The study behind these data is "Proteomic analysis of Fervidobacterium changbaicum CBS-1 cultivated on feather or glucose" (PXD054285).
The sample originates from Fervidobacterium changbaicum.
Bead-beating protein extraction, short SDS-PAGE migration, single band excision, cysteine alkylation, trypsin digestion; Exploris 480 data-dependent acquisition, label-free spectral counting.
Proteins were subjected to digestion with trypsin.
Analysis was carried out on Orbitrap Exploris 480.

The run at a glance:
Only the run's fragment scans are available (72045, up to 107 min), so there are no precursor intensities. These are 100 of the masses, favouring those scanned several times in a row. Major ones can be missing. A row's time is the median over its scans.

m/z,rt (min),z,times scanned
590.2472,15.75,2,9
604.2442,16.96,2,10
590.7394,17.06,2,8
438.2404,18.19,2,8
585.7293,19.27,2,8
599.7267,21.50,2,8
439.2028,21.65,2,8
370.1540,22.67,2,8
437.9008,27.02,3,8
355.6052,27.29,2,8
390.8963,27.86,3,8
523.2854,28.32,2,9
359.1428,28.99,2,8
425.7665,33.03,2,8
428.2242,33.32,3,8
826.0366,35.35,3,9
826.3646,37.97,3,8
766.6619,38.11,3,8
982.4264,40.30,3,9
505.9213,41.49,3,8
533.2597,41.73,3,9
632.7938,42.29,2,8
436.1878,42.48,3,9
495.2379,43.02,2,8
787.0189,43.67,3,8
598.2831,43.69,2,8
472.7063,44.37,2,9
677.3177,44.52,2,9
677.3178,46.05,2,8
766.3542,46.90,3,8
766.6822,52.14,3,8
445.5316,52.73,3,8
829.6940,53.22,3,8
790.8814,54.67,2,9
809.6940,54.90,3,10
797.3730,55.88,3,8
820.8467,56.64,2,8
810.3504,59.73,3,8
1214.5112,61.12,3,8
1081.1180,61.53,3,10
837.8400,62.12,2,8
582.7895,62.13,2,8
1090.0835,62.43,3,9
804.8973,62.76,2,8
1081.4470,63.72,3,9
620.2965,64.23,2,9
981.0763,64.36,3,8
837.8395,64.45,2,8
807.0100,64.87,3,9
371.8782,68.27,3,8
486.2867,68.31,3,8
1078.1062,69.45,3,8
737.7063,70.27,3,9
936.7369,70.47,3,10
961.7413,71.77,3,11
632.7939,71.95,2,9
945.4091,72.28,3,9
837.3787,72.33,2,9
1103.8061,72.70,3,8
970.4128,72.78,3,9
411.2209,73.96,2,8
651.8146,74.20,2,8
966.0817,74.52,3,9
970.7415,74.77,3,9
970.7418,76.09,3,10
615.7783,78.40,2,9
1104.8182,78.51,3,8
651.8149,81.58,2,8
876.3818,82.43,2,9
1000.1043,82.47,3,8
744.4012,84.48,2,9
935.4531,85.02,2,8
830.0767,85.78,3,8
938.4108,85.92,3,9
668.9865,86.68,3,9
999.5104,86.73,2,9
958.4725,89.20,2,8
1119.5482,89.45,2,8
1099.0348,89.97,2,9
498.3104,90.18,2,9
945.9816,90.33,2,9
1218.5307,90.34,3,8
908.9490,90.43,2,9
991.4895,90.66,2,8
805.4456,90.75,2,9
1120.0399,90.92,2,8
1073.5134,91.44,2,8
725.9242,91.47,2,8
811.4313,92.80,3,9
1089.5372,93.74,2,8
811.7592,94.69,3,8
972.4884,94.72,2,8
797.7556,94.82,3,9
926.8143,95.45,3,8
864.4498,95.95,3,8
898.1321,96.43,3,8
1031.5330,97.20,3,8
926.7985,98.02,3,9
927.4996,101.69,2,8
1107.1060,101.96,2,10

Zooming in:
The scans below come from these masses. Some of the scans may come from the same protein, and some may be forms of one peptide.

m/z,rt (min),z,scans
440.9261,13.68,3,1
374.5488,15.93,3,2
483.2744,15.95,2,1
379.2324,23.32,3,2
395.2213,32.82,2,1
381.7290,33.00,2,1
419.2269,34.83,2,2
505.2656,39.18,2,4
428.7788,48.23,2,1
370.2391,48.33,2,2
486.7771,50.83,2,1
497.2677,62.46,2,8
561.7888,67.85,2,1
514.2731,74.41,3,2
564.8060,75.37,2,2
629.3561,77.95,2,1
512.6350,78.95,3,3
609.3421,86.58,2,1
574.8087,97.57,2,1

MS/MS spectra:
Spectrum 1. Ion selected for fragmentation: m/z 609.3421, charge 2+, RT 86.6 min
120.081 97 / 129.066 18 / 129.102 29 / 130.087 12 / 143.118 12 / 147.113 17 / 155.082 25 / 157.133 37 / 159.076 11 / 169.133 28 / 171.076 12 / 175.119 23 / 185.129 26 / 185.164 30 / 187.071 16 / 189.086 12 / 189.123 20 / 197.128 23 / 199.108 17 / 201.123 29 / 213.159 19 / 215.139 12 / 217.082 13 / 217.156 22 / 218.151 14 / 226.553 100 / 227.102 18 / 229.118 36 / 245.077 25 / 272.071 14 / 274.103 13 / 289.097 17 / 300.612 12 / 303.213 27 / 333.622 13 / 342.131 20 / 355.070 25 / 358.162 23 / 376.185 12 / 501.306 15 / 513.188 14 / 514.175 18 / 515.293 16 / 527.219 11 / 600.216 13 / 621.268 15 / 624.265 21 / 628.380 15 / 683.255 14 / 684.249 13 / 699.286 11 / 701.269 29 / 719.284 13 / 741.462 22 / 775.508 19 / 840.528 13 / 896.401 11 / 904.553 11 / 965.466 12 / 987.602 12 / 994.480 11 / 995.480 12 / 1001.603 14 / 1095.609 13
Shortlist:
1) TDPEFVVGLLK 90%
Interpreted peaks: 120.081 imm. F, 129.102 y1-H2O, 130.087 y1-NH3, 147.113 y1, 189.086 a2, 217.082 b2, 501.306 y9++, 775.508 y7, 904.553 y8, 1001.603 y9

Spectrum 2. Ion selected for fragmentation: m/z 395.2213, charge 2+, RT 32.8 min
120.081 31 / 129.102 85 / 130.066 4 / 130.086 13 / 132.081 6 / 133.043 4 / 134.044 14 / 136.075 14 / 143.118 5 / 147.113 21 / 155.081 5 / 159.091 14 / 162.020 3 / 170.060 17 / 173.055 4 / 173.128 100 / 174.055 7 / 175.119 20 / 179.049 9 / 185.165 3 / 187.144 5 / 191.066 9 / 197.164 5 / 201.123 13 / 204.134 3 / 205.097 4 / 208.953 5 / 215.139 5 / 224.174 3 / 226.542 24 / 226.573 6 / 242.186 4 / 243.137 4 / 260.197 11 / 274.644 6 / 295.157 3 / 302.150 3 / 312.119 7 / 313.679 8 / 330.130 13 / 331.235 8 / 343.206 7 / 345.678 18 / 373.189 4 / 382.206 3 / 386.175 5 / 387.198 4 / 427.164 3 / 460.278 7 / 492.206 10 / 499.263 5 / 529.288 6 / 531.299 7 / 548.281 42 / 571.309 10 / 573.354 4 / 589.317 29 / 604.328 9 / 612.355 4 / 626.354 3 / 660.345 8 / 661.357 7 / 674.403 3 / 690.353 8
Shortlist:
1) SLEEALK 85%
Interpreted peaks: 129.102 y1-H2O, 130.086 y1-NH3, 147.113 y1, 173.128 a2, 201.123 b2, 242.186 y2-H2O, 260.197 y2, 312.119 int(EEA-H2O), 330.130 int(EEA), 331.235 y3, 460.278 y4, 571.309 y5-H2O, 589.317 y5

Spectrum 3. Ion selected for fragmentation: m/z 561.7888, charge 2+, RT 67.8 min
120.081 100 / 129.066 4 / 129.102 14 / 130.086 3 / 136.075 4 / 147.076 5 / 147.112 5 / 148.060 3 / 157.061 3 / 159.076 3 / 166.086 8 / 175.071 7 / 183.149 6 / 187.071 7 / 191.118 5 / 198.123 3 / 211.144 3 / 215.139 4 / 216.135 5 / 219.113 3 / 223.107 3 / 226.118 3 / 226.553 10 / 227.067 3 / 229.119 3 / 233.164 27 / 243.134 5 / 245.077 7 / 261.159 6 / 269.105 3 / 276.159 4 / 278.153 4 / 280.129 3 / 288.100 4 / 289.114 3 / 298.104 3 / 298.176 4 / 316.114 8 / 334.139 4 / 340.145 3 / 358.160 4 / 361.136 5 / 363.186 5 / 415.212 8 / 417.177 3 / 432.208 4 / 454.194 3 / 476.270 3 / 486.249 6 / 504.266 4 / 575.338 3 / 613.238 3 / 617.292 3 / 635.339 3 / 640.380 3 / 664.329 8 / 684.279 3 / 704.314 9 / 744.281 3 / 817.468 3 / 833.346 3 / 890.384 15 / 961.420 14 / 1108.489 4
Shortlist:
1) SSMLEVLSKE 90%
Interpreted peaks: 147.076 a2, 148.060 y1, 157.061 b2-H2O, 175.071 b2, 288.100 b3-H2O, 363.186 y3, 476.270 y4, 575.338 y5, 817.468 y7

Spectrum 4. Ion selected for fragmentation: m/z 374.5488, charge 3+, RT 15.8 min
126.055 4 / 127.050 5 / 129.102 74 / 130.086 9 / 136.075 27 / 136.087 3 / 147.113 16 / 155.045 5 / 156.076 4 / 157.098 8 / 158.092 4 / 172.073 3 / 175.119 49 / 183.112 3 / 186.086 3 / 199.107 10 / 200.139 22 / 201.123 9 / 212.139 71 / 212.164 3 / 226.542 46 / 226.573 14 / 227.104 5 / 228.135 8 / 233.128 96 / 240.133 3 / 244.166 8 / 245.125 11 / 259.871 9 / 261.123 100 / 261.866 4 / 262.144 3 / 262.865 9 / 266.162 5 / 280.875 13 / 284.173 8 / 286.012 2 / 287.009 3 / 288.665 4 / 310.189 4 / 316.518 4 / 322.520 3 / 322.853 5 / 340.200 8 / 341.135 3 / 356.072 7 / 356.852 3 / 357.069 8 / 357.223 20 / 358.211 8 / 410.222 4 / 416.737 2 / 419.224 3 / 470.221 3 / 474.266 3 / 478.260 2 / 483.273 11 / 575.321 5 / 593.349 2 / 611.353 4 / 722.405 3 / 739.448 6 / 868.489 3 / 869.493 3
Shortlist:
1) GVPEKDVIHK 99%
Interpreted peaks: 129.102 a2, 130.086 y1-NH3, 147.113 y1, 157.098 b2, 266.162 y2-H2O, 284.173 y2, 322.520 y8+++, 474.266 y8-H2O++, 483.273 y8++, 611.353 y5, 739.448 y6, 868.489 y7, 869.493 y7 13C

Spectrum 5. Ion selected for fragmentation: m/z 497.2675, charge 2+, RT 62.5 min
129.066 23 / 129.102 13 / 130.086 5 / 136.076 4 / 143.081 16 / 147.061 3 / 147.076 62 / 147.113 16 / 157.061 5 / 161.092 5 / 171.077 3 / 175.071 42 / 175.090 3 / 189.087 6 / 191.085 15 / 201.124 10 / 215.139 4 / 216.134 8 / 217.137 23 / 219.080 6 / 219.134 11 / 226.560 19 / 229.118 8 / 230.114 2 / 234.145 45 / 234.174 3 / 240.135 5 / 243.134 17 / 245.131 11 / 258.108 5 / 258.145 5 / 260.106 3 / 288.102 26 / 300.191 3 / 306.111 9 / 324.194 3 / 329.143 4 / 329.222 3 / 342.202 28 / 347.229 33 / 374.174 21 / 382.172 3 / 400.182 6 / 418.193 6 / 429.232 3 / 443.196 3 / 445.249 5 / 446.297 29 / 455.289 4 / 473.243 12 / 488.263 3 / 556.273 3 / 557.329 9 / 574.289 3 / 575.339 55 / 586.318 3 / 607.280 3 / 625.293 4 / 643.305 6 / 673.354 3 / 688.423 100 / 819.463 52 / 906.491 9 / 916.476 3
Compared with scan 3, the neutral mass is about 129.04 Da lighter. The peaks in common include that scan's b2. Moved by the same mass: that scan's y3 to 234.145 (y2 here), y4 to 347.229 (y3 here), y5 to 446.297 (y4 here), y7 to 688.423 (y6 here).
Shortlist:
1) SSMLEVLSK 99%
Interpreted peaks: 129.102 y1-H2O, 130.086 y1-NH3, 147.076 a2, 147.113 y1, 157.061 b2-H2O, 175.071 b2, 191.085 int(SM-CO), 201.124 int(LS), 215.139 y4-NH3++, 216.134 y2-H2O, 217.137 int(ML-CO), 219.080 int(SM), 229.118 int(EV), 234.145 y2, 243.134 int(LE), 245.131 int(ML), 288.102 b3-H2O, 300.191 int(VLS), 306.111 b3, 324.194 int(LEV-H2O), 329.222 y3-H2O, 342.202 int(LEV), 347.229 y3, 374.174 int(MLE), 429.232 int(EVLS), 446.297 y4, 455.289 int(LEVL), 473.243 int(MLEV), 488.263 precursor-H2O++, 557.329 y5-H2O, 575.339 y5, 688.423 y6, 819.463 y7, 906.491 y8

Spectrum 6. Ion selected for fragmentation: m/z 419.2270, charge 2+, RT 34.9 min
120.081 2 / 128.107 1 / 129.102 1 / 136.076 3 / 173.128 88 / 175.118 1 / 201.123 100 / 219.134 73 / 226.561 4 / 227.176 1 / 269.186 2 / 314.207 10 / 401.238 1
Shortlist:
1) YSELIGR 60%
Interpreted peaks: 136.076 imm. Y, 175.118 y1

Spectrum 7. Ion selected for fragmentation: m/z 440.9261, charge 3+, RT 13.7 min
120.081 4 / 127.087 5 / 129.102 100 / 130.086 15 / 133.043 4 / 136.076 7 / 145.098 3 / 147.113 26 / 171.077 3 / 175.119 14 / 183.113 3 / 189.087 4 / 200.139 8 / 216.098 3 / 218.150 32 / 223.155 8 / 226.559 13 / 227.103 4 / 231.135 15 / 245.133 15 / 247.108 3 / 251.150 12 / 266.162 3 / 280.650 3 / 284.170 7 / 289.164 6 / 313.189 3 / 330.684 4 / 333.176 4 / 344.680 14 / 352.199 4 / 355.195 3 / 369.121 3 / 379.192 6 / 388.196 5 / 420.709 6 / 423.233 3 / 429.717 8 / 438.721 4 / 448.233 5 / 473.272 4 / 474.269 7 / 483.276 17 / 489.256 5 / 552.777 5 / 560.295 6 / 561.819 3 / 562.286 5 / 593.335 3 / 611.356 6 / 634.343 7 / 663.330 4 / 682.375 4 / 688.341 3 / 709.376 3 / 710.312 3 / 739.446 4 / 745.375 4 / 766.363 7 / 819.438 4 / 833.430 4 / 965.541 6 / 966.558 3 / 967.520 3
Against scan 4, this peptide measures about 199.13 Da heavier. Recurring here: that scan's y1, y2, y5, y6 and y8++.
Shortlist:
1) AKGVPEKDVIHK 99%
Interpreted peaks: 129.102 y1-H2O, 130.086 y1-NH3, 147.113 y1, 183.113 b2-NH3, 200.139 b2, 266.162 y2-H2O, 284.170 y2, 474.269 y8-H2O++, 483.276 y8++, 593.335 y5-H2O, 611.356 y5, 739.446 y6, 965.541 y8

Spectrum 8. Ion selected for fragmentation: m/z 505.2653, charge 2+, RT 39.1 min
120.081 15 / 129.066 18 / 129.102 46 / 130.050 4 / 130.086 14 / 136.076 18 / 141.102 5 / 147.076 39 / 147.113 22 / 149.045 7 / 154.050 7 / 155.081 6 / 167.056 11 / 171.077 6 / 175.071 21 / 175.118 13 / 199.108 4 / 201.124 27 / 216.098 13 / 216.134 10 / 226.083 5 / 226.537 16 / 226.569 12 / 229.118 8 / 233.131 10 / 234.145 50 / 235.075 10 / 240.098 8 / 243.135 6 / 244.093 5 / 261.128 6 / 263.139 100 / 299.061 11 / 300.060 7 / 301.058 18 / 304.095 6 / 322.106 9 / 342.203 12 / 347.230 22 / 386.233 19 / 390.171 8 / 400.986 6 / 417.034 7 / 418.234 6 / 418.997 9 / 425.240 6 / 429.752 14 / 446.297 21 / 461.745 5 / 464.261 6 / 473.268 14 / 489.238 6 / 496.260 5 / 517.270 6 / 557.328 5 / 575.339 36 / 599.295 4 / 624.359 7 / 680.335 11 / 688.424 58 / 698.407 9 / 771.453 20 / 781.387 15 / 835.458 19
Relative to scan 5, this peptide measures about 16.00 Da heavier. Recurring here: scan 5's b2, y1, y2, y3, y4, y5 and y6. Moved by the same mass: that scan's b3 to 322.106, y7 to 835.458.
Shortlist:
1) SSM(ox)LEVLSK 99%
Interpreted peaks: 129.102 y1-H2O, 130.086 y1-NH3, 147.076 a2, 147.113 y1, 175.071 b2, 216.134 y2-H2O, 234.145 y2, 304.095 b3-H2O, 322.106 b3, 342.203 int(LEV), 347.230 y3, 386.233 y7-CH4SO++, 390.171 int(M(ox)LE), 418.234 y7++, 429.752 y8-CH4SO++, 446.297 y4, 461.745 y8++, 473.268 precursor-CH4SO++, 489.238 int(M(ox)LEV), 496.260 precursor-H2O++, 557.328 y5-H2O, 575.339 y5, 688.424 y6, 835.458 y7

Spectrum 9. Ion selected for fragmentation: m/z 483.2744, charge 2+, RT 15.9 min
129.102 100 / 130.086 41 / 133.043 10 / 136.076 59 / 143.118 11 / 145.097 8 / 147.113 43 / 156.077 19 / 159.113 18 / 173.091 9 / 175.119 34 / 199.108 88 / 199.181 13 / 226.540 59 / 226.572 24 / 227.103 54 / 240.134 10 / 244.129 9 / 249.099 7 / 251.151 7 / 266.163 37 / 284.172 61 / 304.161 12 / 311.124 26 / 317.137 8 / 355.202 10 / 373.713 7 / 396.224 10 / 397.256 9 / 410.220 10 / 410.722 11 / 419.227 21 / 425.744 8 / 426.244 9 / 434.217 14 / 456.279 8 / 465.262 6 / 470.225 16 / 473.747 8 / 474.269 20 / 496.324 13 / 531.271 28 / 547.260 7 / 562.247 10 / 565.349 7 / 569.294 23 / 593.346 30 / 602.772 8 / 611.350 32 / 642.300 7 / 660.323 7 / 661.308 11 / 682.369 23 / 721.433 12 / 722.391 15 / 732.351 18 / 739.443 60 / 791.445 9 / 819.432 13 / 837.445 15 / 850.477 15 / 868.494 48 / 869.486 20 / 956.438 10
Against scan 4, this peptide measures about 156.09 Da lighter. Recurring here: scan 4's y1, y2, y5, y6 and y7.
Shortlist:
1) PEKDVIHK 99%
Interpreted peaks: 129.102 y1-H2O, 130.086 y1-NH3, 147.113 y1, 199.108 a2, 227.103 b2, 244.129 int(KD), 251.151 int(IH), 266.163 y2-H2O, 284.172 y2, 355.202 b3, 397.256 y3, 410.220 b7++, 410.722 b7++ 13C, 425.744 y7-H2O++, 426.244 y7-H2O++ 13C, 456.279 int(KDVI), 470.225 b4, 474.269 precursor-H2O++, 496.324 y4, 569.294 b5, 593.346 y5-H2O, 611.350 y5, 682.369 b6, 721.433 y6-H2O, 739.443 y6, 791.445 a7, 819.432 b7, 850.477 y7-H2O, 868.494 y7

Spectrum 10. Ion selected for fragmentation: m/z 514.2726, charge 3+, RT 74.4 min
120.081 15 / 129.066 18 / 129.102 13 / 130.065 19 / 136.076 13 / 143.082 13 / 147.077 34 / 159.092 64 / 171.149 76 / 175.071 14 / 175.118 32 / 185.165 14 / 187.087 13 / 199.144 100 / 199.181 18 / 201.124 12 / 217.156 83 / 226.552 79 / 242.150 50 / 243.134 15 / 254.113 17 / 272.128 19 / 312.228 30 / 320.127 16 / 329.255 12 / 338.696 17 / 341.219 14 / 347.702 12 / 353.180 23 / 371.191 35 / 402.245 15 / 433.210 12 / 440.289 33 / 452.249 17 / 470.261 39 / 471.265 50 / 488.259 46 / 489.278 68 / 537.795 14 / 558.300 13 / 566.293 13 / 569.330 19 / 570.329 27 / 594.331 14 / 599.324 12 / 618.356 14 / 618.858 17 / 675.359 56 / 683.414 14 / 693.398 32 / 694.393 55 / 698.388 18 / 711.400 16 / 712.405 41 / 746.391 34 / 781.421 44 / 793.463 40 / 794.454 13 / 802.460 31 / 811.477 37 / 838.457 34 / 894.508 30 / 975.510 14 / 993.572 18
Relative to scan 3, this peptide measures about 418.23 Da heavier. The peaks in common include that scan's b2. Shifted by that mass: that scan's y1 to 566.293 (y4 here), y3 to 781.421 (y6 here), y4 to 894.508 (y7 here), y5 to 993.572 (y8 here).
Shortlist:
1) SSMLEVLSKEYVR 99%
Interpreted peaks: 136.076 imm. Y, 147.077 a2, 175.071 b2, 175.118 y1, 338.696 y5-H2O++, 347.702 y5++, 488.259 b9++, 566.293 y4, 618.356 y10++, 618.858 y10++ 13C, 675.359 y11-NH3++, 694.393 y5, 781.421 y6, 894.508 y7, 975.510 b9, 993.572 y8

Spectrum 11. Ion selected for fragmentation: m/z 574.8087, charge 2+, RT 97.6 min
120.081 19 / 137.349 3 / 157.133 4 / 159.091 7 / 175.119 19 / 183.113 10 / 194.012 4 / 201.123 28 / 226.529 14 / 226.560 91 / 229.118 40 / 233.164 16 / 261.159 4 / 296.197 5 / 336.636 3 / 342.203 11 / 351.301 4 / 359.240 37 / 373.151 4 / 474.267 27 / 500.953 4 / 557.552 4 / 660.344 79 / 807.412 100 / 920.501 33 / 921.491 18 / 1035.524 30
Shortlist:
1) LDIFWDALR 99%
Interpreted peaks: 120.081 imm. F, 159.091 imm. W, 175.119 y1, 201.123 a2, 229.118 b2, 233.164 int(IF-CO), 261.159 int(IF), 342.203 b3, 359.240 y3, 373.151 int(WDA), 474.267 y4, 660.344 y5, 807.412 y6, 920.501 y7, 1035.524 y8

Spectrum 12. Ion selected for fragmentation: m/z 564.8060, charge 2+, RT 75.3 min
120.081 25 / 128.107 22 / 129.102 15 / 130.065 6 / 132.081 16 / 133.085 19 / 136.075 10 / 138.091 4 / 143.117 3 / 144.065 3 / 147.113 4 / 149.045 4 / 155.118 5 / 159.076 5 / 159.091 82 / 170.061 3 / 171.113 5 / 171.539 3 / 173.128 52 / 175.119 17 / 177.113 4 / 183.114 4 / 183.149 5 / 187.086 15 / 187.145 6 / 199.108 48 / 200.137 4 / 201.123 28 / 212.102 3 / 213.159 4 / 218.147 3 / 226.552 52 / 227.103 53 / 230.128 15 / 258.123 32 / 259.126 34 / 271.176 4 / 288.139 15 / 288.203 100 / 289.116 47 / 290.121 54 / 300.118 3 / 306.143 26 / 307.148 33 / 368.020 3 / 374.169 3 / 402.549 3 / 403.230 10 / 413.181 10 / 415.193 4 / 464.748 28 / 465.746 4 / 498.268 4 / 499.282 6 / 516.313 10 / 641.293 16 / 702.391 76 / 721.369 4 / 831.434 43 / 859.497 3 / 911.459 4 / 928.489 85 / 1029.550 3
Shortlist:
1) VTPEWLDIR 99%
Interpreted peaks: 159.091 imm. W, 171.113 int(TP-CO), 173.128 a2, 175.119 y1, 183.114 b2-H2O, 199.108 int(TP), 201.123 b2, 227.103 int(PE), 271.176 y2-NH3, 288.203 y2, 403.230 y3, 413.181 int(PEW), 464.748 y7++, 499.282 y4-NH3, 516.313 y4, 641.293 int(PEWLD), 702.391 y5, 831.434 y6, 911.459 y7-NH3, 928.489 y7

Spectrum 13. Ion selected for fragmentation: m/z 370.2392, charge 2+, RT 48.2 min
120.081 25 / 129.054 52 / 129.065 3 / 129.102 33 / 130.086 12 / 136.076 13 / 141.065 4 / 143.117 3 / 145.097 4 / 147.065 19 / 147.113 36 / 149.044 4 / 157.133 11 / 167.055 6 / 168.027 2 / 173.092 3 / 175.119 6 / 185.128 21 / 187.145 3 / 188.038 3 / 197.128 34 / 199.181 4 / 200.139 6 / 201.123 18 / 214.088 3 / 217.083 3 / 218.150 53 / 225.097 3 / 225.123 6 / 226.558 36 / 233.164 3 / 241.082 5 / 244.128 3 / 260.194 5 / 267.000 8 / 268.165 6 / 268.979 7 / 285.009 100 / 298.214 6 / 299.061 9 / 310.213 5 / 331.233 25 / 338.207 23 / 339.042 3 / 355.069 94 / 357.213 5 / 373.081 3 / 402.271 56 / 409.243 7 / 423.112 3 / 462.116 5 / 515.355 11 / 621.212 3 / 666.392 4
Shortlist:
1) (pyro)-QILALAK 99%
Interpreted peaks: 129.102 y1-H2O, 130.086 y1-NH3, 147.113 y1, 197.128 a2, 200.139 y2-H2O, 201.123 y2-NH3, 218.150 y2, 225.123 b2, 298.214 int(ILA), 310.213 a3, 331.233 y3, 338.207 b3, 402.271 y4, 409.243 b4, 515.355 y5

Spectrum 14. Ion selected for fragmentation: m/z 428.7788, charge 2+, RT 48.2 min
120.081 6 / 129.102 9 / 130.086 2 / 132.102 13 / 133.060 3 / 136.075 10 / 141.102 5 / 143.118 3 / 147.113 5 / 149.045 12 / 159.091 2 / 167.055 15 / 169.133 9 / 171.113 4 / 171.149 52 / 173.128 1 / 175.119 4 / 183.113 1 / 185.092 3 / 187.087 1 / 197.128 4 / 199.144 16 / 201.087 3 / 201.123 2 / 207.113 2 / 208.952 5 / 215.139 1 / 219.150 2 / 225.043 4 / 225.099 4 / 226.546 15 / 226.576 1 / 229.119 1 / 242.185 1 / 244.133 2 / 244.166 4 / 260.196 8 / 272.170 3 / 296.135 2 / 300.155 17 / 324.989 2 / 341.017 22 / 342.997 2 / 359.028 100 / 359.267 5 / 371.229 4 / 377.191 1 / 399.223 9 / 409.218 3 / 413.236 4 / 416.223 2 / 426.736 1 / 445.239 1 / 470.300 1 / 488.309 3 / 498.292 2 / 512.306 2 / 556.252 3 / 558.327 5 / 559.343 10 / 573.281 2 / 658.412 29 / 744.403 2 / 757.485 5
Shortlist:
1) VVVAEVLK 99%
Interpreted peaks: 129.102 y1-H2O, 130.086 y1-NH3, 147.113 y1, 171.149 a2, 199.144 b2, 242.185 y2-H2O, 260.196 y2, 300.155 int(VAE), 359.267 y3, 399.223 int(VVAE), 413.236 int(AEVL), 470.300 y4-H2O, 488.309 y4, 498.292 b5, 559.343 y5, 658.412 y6, 757.485 y7

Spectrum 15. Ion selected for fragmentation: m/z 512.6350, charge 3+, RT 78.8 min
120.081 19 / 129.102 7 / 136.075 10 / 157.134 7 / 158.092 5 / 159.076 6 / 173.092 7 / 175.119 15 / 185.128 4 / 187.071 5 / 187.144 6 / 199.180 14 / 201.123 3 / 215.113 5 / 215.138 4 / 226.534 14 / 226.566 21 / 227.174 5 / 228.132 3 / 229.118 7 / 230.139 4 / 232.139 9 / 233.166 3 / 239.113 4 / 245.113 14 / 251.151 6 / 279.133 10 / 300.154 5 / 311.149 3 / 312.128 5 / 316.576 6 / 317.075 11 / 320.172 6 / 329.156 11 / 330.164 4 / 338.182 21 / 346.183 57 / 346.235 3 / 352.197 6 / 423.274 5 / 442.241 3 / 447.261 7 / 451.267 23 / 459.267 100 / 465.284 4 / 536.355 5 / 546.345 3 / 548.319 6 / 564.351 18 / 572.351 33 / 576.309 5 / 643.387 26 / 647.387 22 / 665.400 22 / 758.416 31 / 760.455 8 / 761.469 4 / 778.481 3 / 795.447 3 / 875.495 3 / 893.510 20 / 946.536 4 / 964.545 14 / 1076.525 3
Shortlist:
1) VTHLLTIDALINGR 99%
Interpreted peaks: 157.134 int(AL-CO), 158.092 y1-NH3, 159.076 int(DA-CO), 175.119 y1, 185.128 int(AL), 187.071 int(DA), 187.144 int(LT-CO), 199.180 int(LL-CO), 201.123 b2, 215.113 y2-NH3, 215.138 int(LT), 227.174 int(LL), 228.132 int(IN), 229.118 int(ID), 230.139 y4++, 232.139 y2, 239.113 int(TH), 251.151 int(HL), 300.154 int(IDA), 320.172 b3-H2O, 329.156 y3-NH3, 330.164 int(TID), 338.182 b3, 346.183 y3, 352.197 int(THL), 423.274 a4, 442.241 y4-NH3, 447.261 b8++, 451.267 b4, 459.267 y4, 465.284 int(THLL), 536.355 a5, 546.345 b5-H2O, 564.351 b5, 572.351 y5, 643.387 y6, 647.387 b6-H2O, 665.400 b6, 758.416 y7, 778.481 b7, 875.495 b8-H2O, 893.510 b8, 946.536 b9-H2O, 964.545 b9

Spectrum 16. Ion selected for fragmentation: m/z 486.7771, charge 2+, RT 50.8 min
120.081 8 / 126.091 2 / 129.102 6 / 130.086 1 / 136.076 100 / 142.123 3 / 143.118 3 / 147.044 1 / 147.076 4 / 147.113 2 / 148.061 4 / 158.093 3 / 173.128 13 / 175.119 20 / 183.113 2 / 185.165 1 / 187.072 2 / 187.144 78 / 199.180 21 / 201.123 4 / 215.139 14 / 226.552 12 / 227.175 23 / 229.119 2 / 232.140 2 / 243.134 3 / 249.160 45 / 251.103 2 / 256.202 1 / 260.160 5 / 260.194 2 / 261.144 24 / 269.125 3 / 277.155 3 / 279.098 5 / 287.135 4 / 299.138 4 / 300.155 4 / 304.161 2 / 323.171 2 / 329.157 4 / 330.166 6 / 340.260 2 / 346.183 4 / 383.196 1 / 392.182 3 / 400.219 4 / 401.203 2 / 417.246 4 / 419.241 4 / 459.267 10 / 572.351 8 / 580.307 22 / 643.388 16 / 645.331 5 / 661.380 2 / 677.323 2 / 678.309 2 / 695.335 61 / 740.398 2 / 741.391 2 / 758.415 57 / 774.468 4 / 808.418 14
Relative to scan 15, the neutral mass is about 563.34 Da lighter. Shared peaks include that scan's y1, y2, y3, y4, y5, y6 and y7. Shifted by that mass: scan 15's b7 to 215.139 (b2 here), b8 to 330.166 (b3 here), b9 to 401.203 (b4 here).
Shortlist:
1) TIDALINGR 99%
Interpreted peaks: 158.093 y1-NH3, 175.119 y1, 187.144 a2, 215.139 b2, 232.140 y2, 300.155 int(IDA), 329.157 y3-NH3, 330.166 b3, 346.183 y3, 383.196 b4-H2O, 401.203 b4, 459.267 y4, 572.351 y5, 643.388 y6, 740.398 y7-H2O, 741.391 y7-NH3, 758.415 y7

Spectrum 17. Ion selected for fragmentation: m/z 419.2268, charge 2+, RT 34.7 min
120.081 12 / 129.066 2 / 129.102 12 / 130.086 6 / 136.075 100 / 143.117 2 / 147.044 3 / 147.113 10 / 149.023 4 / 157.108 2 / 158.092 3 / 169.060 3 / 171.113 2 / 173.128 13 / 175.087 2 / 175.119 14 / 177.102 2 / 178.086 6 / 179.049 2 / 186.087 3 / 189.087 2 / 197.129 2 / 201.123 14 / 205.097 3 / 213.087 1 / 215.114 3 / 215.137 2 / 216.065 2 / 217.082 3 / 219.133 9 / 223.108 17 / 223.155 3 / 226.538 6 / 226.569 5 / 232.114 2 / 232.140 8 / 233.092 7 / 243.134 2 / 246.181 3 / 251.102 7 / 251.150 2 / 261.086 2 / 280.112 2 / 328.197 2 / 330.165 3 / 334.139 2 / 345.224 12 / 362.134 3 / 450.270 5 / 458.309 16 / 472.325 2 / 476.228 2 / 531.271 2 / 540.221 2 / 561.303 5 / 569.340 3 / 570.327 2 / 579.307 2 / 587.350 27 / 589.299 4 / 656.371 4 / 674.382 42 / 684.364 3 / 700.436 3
Shortlist:
1) YSELIGR 99%
Interpreted peaks: 136.075 imm. Y, 143.117 int(IG-CO), 157.108 y1-H2O, 158.092 y1-NH3, 171.113 int(IG), 175.119 y1, 189.087 int(SE-CO), 215.114 y2-NH3, 215.137 int(EL-CO), 217.082 int(SE), 223.108 a2, 232.140 y2, 233.092 b2-H2O, 243.134 int(EL), 251.102 b2, 328.197 y3-NH3, 330.165 int(SEL), 345.224 y3, 362.134 b3-H2O, 458.309 y4, 569.340 y5-H2O, 570.327 y5-NH3, 587.350 y5, 656.371 y6-H2O, 674.382 y6

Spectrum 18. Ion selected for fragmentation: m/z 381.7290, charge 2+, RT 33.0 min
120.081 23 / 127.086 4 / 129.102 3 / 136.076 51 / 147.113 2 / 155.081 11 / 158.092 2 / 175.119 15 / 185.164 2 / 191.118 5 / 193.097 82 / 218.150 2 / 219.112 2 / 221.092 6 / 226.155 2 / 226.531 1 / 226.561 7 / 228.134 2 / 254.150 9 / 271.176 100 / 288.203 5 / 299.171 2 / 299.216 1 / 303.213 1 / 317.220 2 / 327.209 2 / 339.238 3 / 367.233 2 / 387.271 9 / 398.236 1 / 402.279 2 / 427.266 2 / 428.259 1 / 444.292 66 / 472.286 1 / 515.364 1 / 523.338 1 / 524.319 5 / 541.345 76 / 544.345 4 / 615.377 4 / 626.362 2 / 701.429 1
Shortlist:
1) FAVQVAK 90%
Interpreted peaks: 120.081 imm. F, 129.102 y1-H2O, 147.113 y1, 191.118 a2, 218.150 y2, 219.112 b2, 317.220 y3, 427.266 y4-H2O, 544.345 y5, 615.377 y6
Apparently also in the isolation window: RGLIGEIVKR, charge 3, m/z 380.91; its peaks: 175.119 y1, 303.213 y2, 402.279 y3, 515.364 y4, 626.362 b6, 701.429 y6

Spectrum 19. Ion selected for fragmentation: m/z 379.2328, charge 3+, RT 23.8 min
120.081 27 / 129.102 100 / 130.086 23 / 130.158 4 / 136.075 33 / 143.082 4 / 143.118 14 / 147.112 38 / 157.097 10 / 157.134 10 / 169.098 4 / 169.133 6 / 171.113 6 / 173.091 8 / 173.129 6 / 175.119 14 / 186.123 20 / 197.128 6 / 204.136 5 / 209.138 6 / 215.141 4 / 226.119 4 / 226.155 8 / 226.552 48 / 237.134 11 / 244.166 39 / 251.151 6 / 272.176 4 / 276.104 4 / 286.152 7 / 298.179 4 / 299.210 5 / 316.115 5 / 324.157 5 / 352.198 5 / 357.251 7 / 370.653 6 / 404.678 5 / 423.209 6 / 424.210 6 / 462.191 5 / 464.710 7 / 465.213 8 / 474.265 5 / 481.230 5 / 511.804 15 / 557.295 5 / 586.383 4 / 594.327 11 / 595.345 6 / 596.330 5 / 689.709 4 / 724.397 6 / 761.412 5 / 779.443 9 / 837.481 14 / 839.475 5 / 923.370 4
Shortlist:
1) IGKLETHLPK 99%
Interpreted peaks: 129.102 y1-H2O, 130.086 y1-NH3, 143.118 a2, 147.112 y1, 171.113 b2, 226.155 y2-H2O, 244.166 y2, 298.179 y5++, 299.210 b3, 352.198 int(THL), 357.251 y3, 511.804 y9++, 595.345 y5, 724.397 y6, 779.443 b7, 837.481 y7

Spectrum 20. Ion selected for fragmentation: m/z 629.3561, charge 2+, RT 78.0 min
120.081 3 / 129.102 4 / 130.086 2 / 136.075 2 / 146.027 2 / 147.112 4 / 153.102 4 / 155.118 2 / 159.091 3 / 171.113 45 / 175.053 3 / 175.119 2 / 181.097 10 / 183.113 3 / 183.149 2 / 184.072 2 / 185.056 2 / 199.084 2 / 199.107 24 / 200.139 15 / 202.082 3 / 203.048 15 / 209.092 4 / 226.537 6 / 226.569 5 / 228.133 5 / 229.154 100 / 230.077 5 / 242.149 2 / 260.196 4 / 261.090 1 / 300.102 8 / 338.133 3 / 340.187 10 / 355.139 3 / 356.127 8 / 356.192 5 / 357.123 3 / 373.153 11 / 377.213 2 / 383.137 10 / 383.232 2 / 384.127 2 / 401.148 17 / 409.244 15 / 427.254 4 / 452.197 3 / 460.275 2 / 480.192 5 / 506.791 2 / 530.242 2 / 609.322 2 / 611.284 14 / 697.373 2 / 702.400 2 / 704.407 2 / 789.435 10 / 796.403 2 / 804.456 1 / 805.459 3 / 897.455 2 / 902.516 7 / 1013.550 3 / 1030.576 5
Relative to scan 2, this peptide measures about 468.27 Da heavier. Recurring here: that scan's y1, y2 and y4.
Shortlist:
1) NLQISLEEALK 90%
Interpreted peaks: 129.102 y1-H2O, 130.086 y1-NH3, 147.112 y1, 200.139 a2, 228.133 b2, 260.196 y2, 356.192 b3, 460.275 y4, 506.791 y9-H2O++, 702.400 y6, 789.435 y7, 902.516 y8, 1013.550 y9-NH3, 1030.576 y9

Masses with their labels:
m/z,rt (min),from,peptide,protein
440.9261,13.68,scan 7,AKGVPEKDVIHK,ABC transporter permease (A0ABX5QU59)
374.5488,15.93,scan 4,GVPEKDVIHK,ABC transporter permease (A0ABX5QU59)
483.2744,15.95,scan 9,PEKDVIHK,ABC transporter permease (A0ABX5QU59)
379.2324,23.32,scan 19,IGKLETHLPK,nusA
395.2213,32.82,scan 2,SLEEALK,nusA
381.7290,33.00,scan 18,FAVQVAK,nusA
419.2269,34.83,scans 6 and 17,YSELIGR,nusA
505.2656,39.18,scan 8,SSM(ox)LEVLSK,ABC transporter permease (A0ABX5QU59)
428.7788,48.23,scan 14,VVVAEVLK,nusA
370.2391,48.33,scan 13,(pyro)-QILALAK,ABC transporter ATP-binding protein (A0ABX5QSA8)
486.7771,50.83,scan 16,TIDALINGR,ABC transporter permease (A0ABX5QU59)
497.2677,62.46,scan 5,SSMLEVLSK,ABC transporter permease (A0ABX5QU59)
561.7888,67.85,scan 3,SSMLEVLSKE,ABC transporter permease (A0ABX5QU59)
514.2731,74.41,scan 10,SSMLEVLSKEYVR,ABC transporter permease (A0ABX5QU59)
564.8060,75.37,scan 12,VTPEWLDIR,nusA
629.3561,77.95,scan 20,NLQISLEEALK,nusA
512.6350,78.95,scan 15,VTHLLTIDALINGR,ABC transporter permease (A0ABX5QU59)
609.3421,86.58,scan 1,TDPEFVVGLLK,nusA
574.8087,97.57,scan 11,LDIFWDALR,ABC transporter permease (A0ABX5QU59)

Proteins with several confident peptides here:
- Scans 1, 2, 12, 14, 17, 18, 19 and 20: 8 peptides of Transcription termination/antitermination protein NusA (nusA, A0ABX5QPX6). These scans cover residues 72-82, 105-111, 130-163 and 199-209 of its 344 residues. Scan 6 may belong here too.
- Scans 3, 4, 5, 7, 8, 9, 10, 11, 15 and 16: 9 peptides of ABC transporter permease (CBS1_10000, A0ABX5QU59). These scans cover residues 188-210, 233-245 and 249-260 of its 345 residues.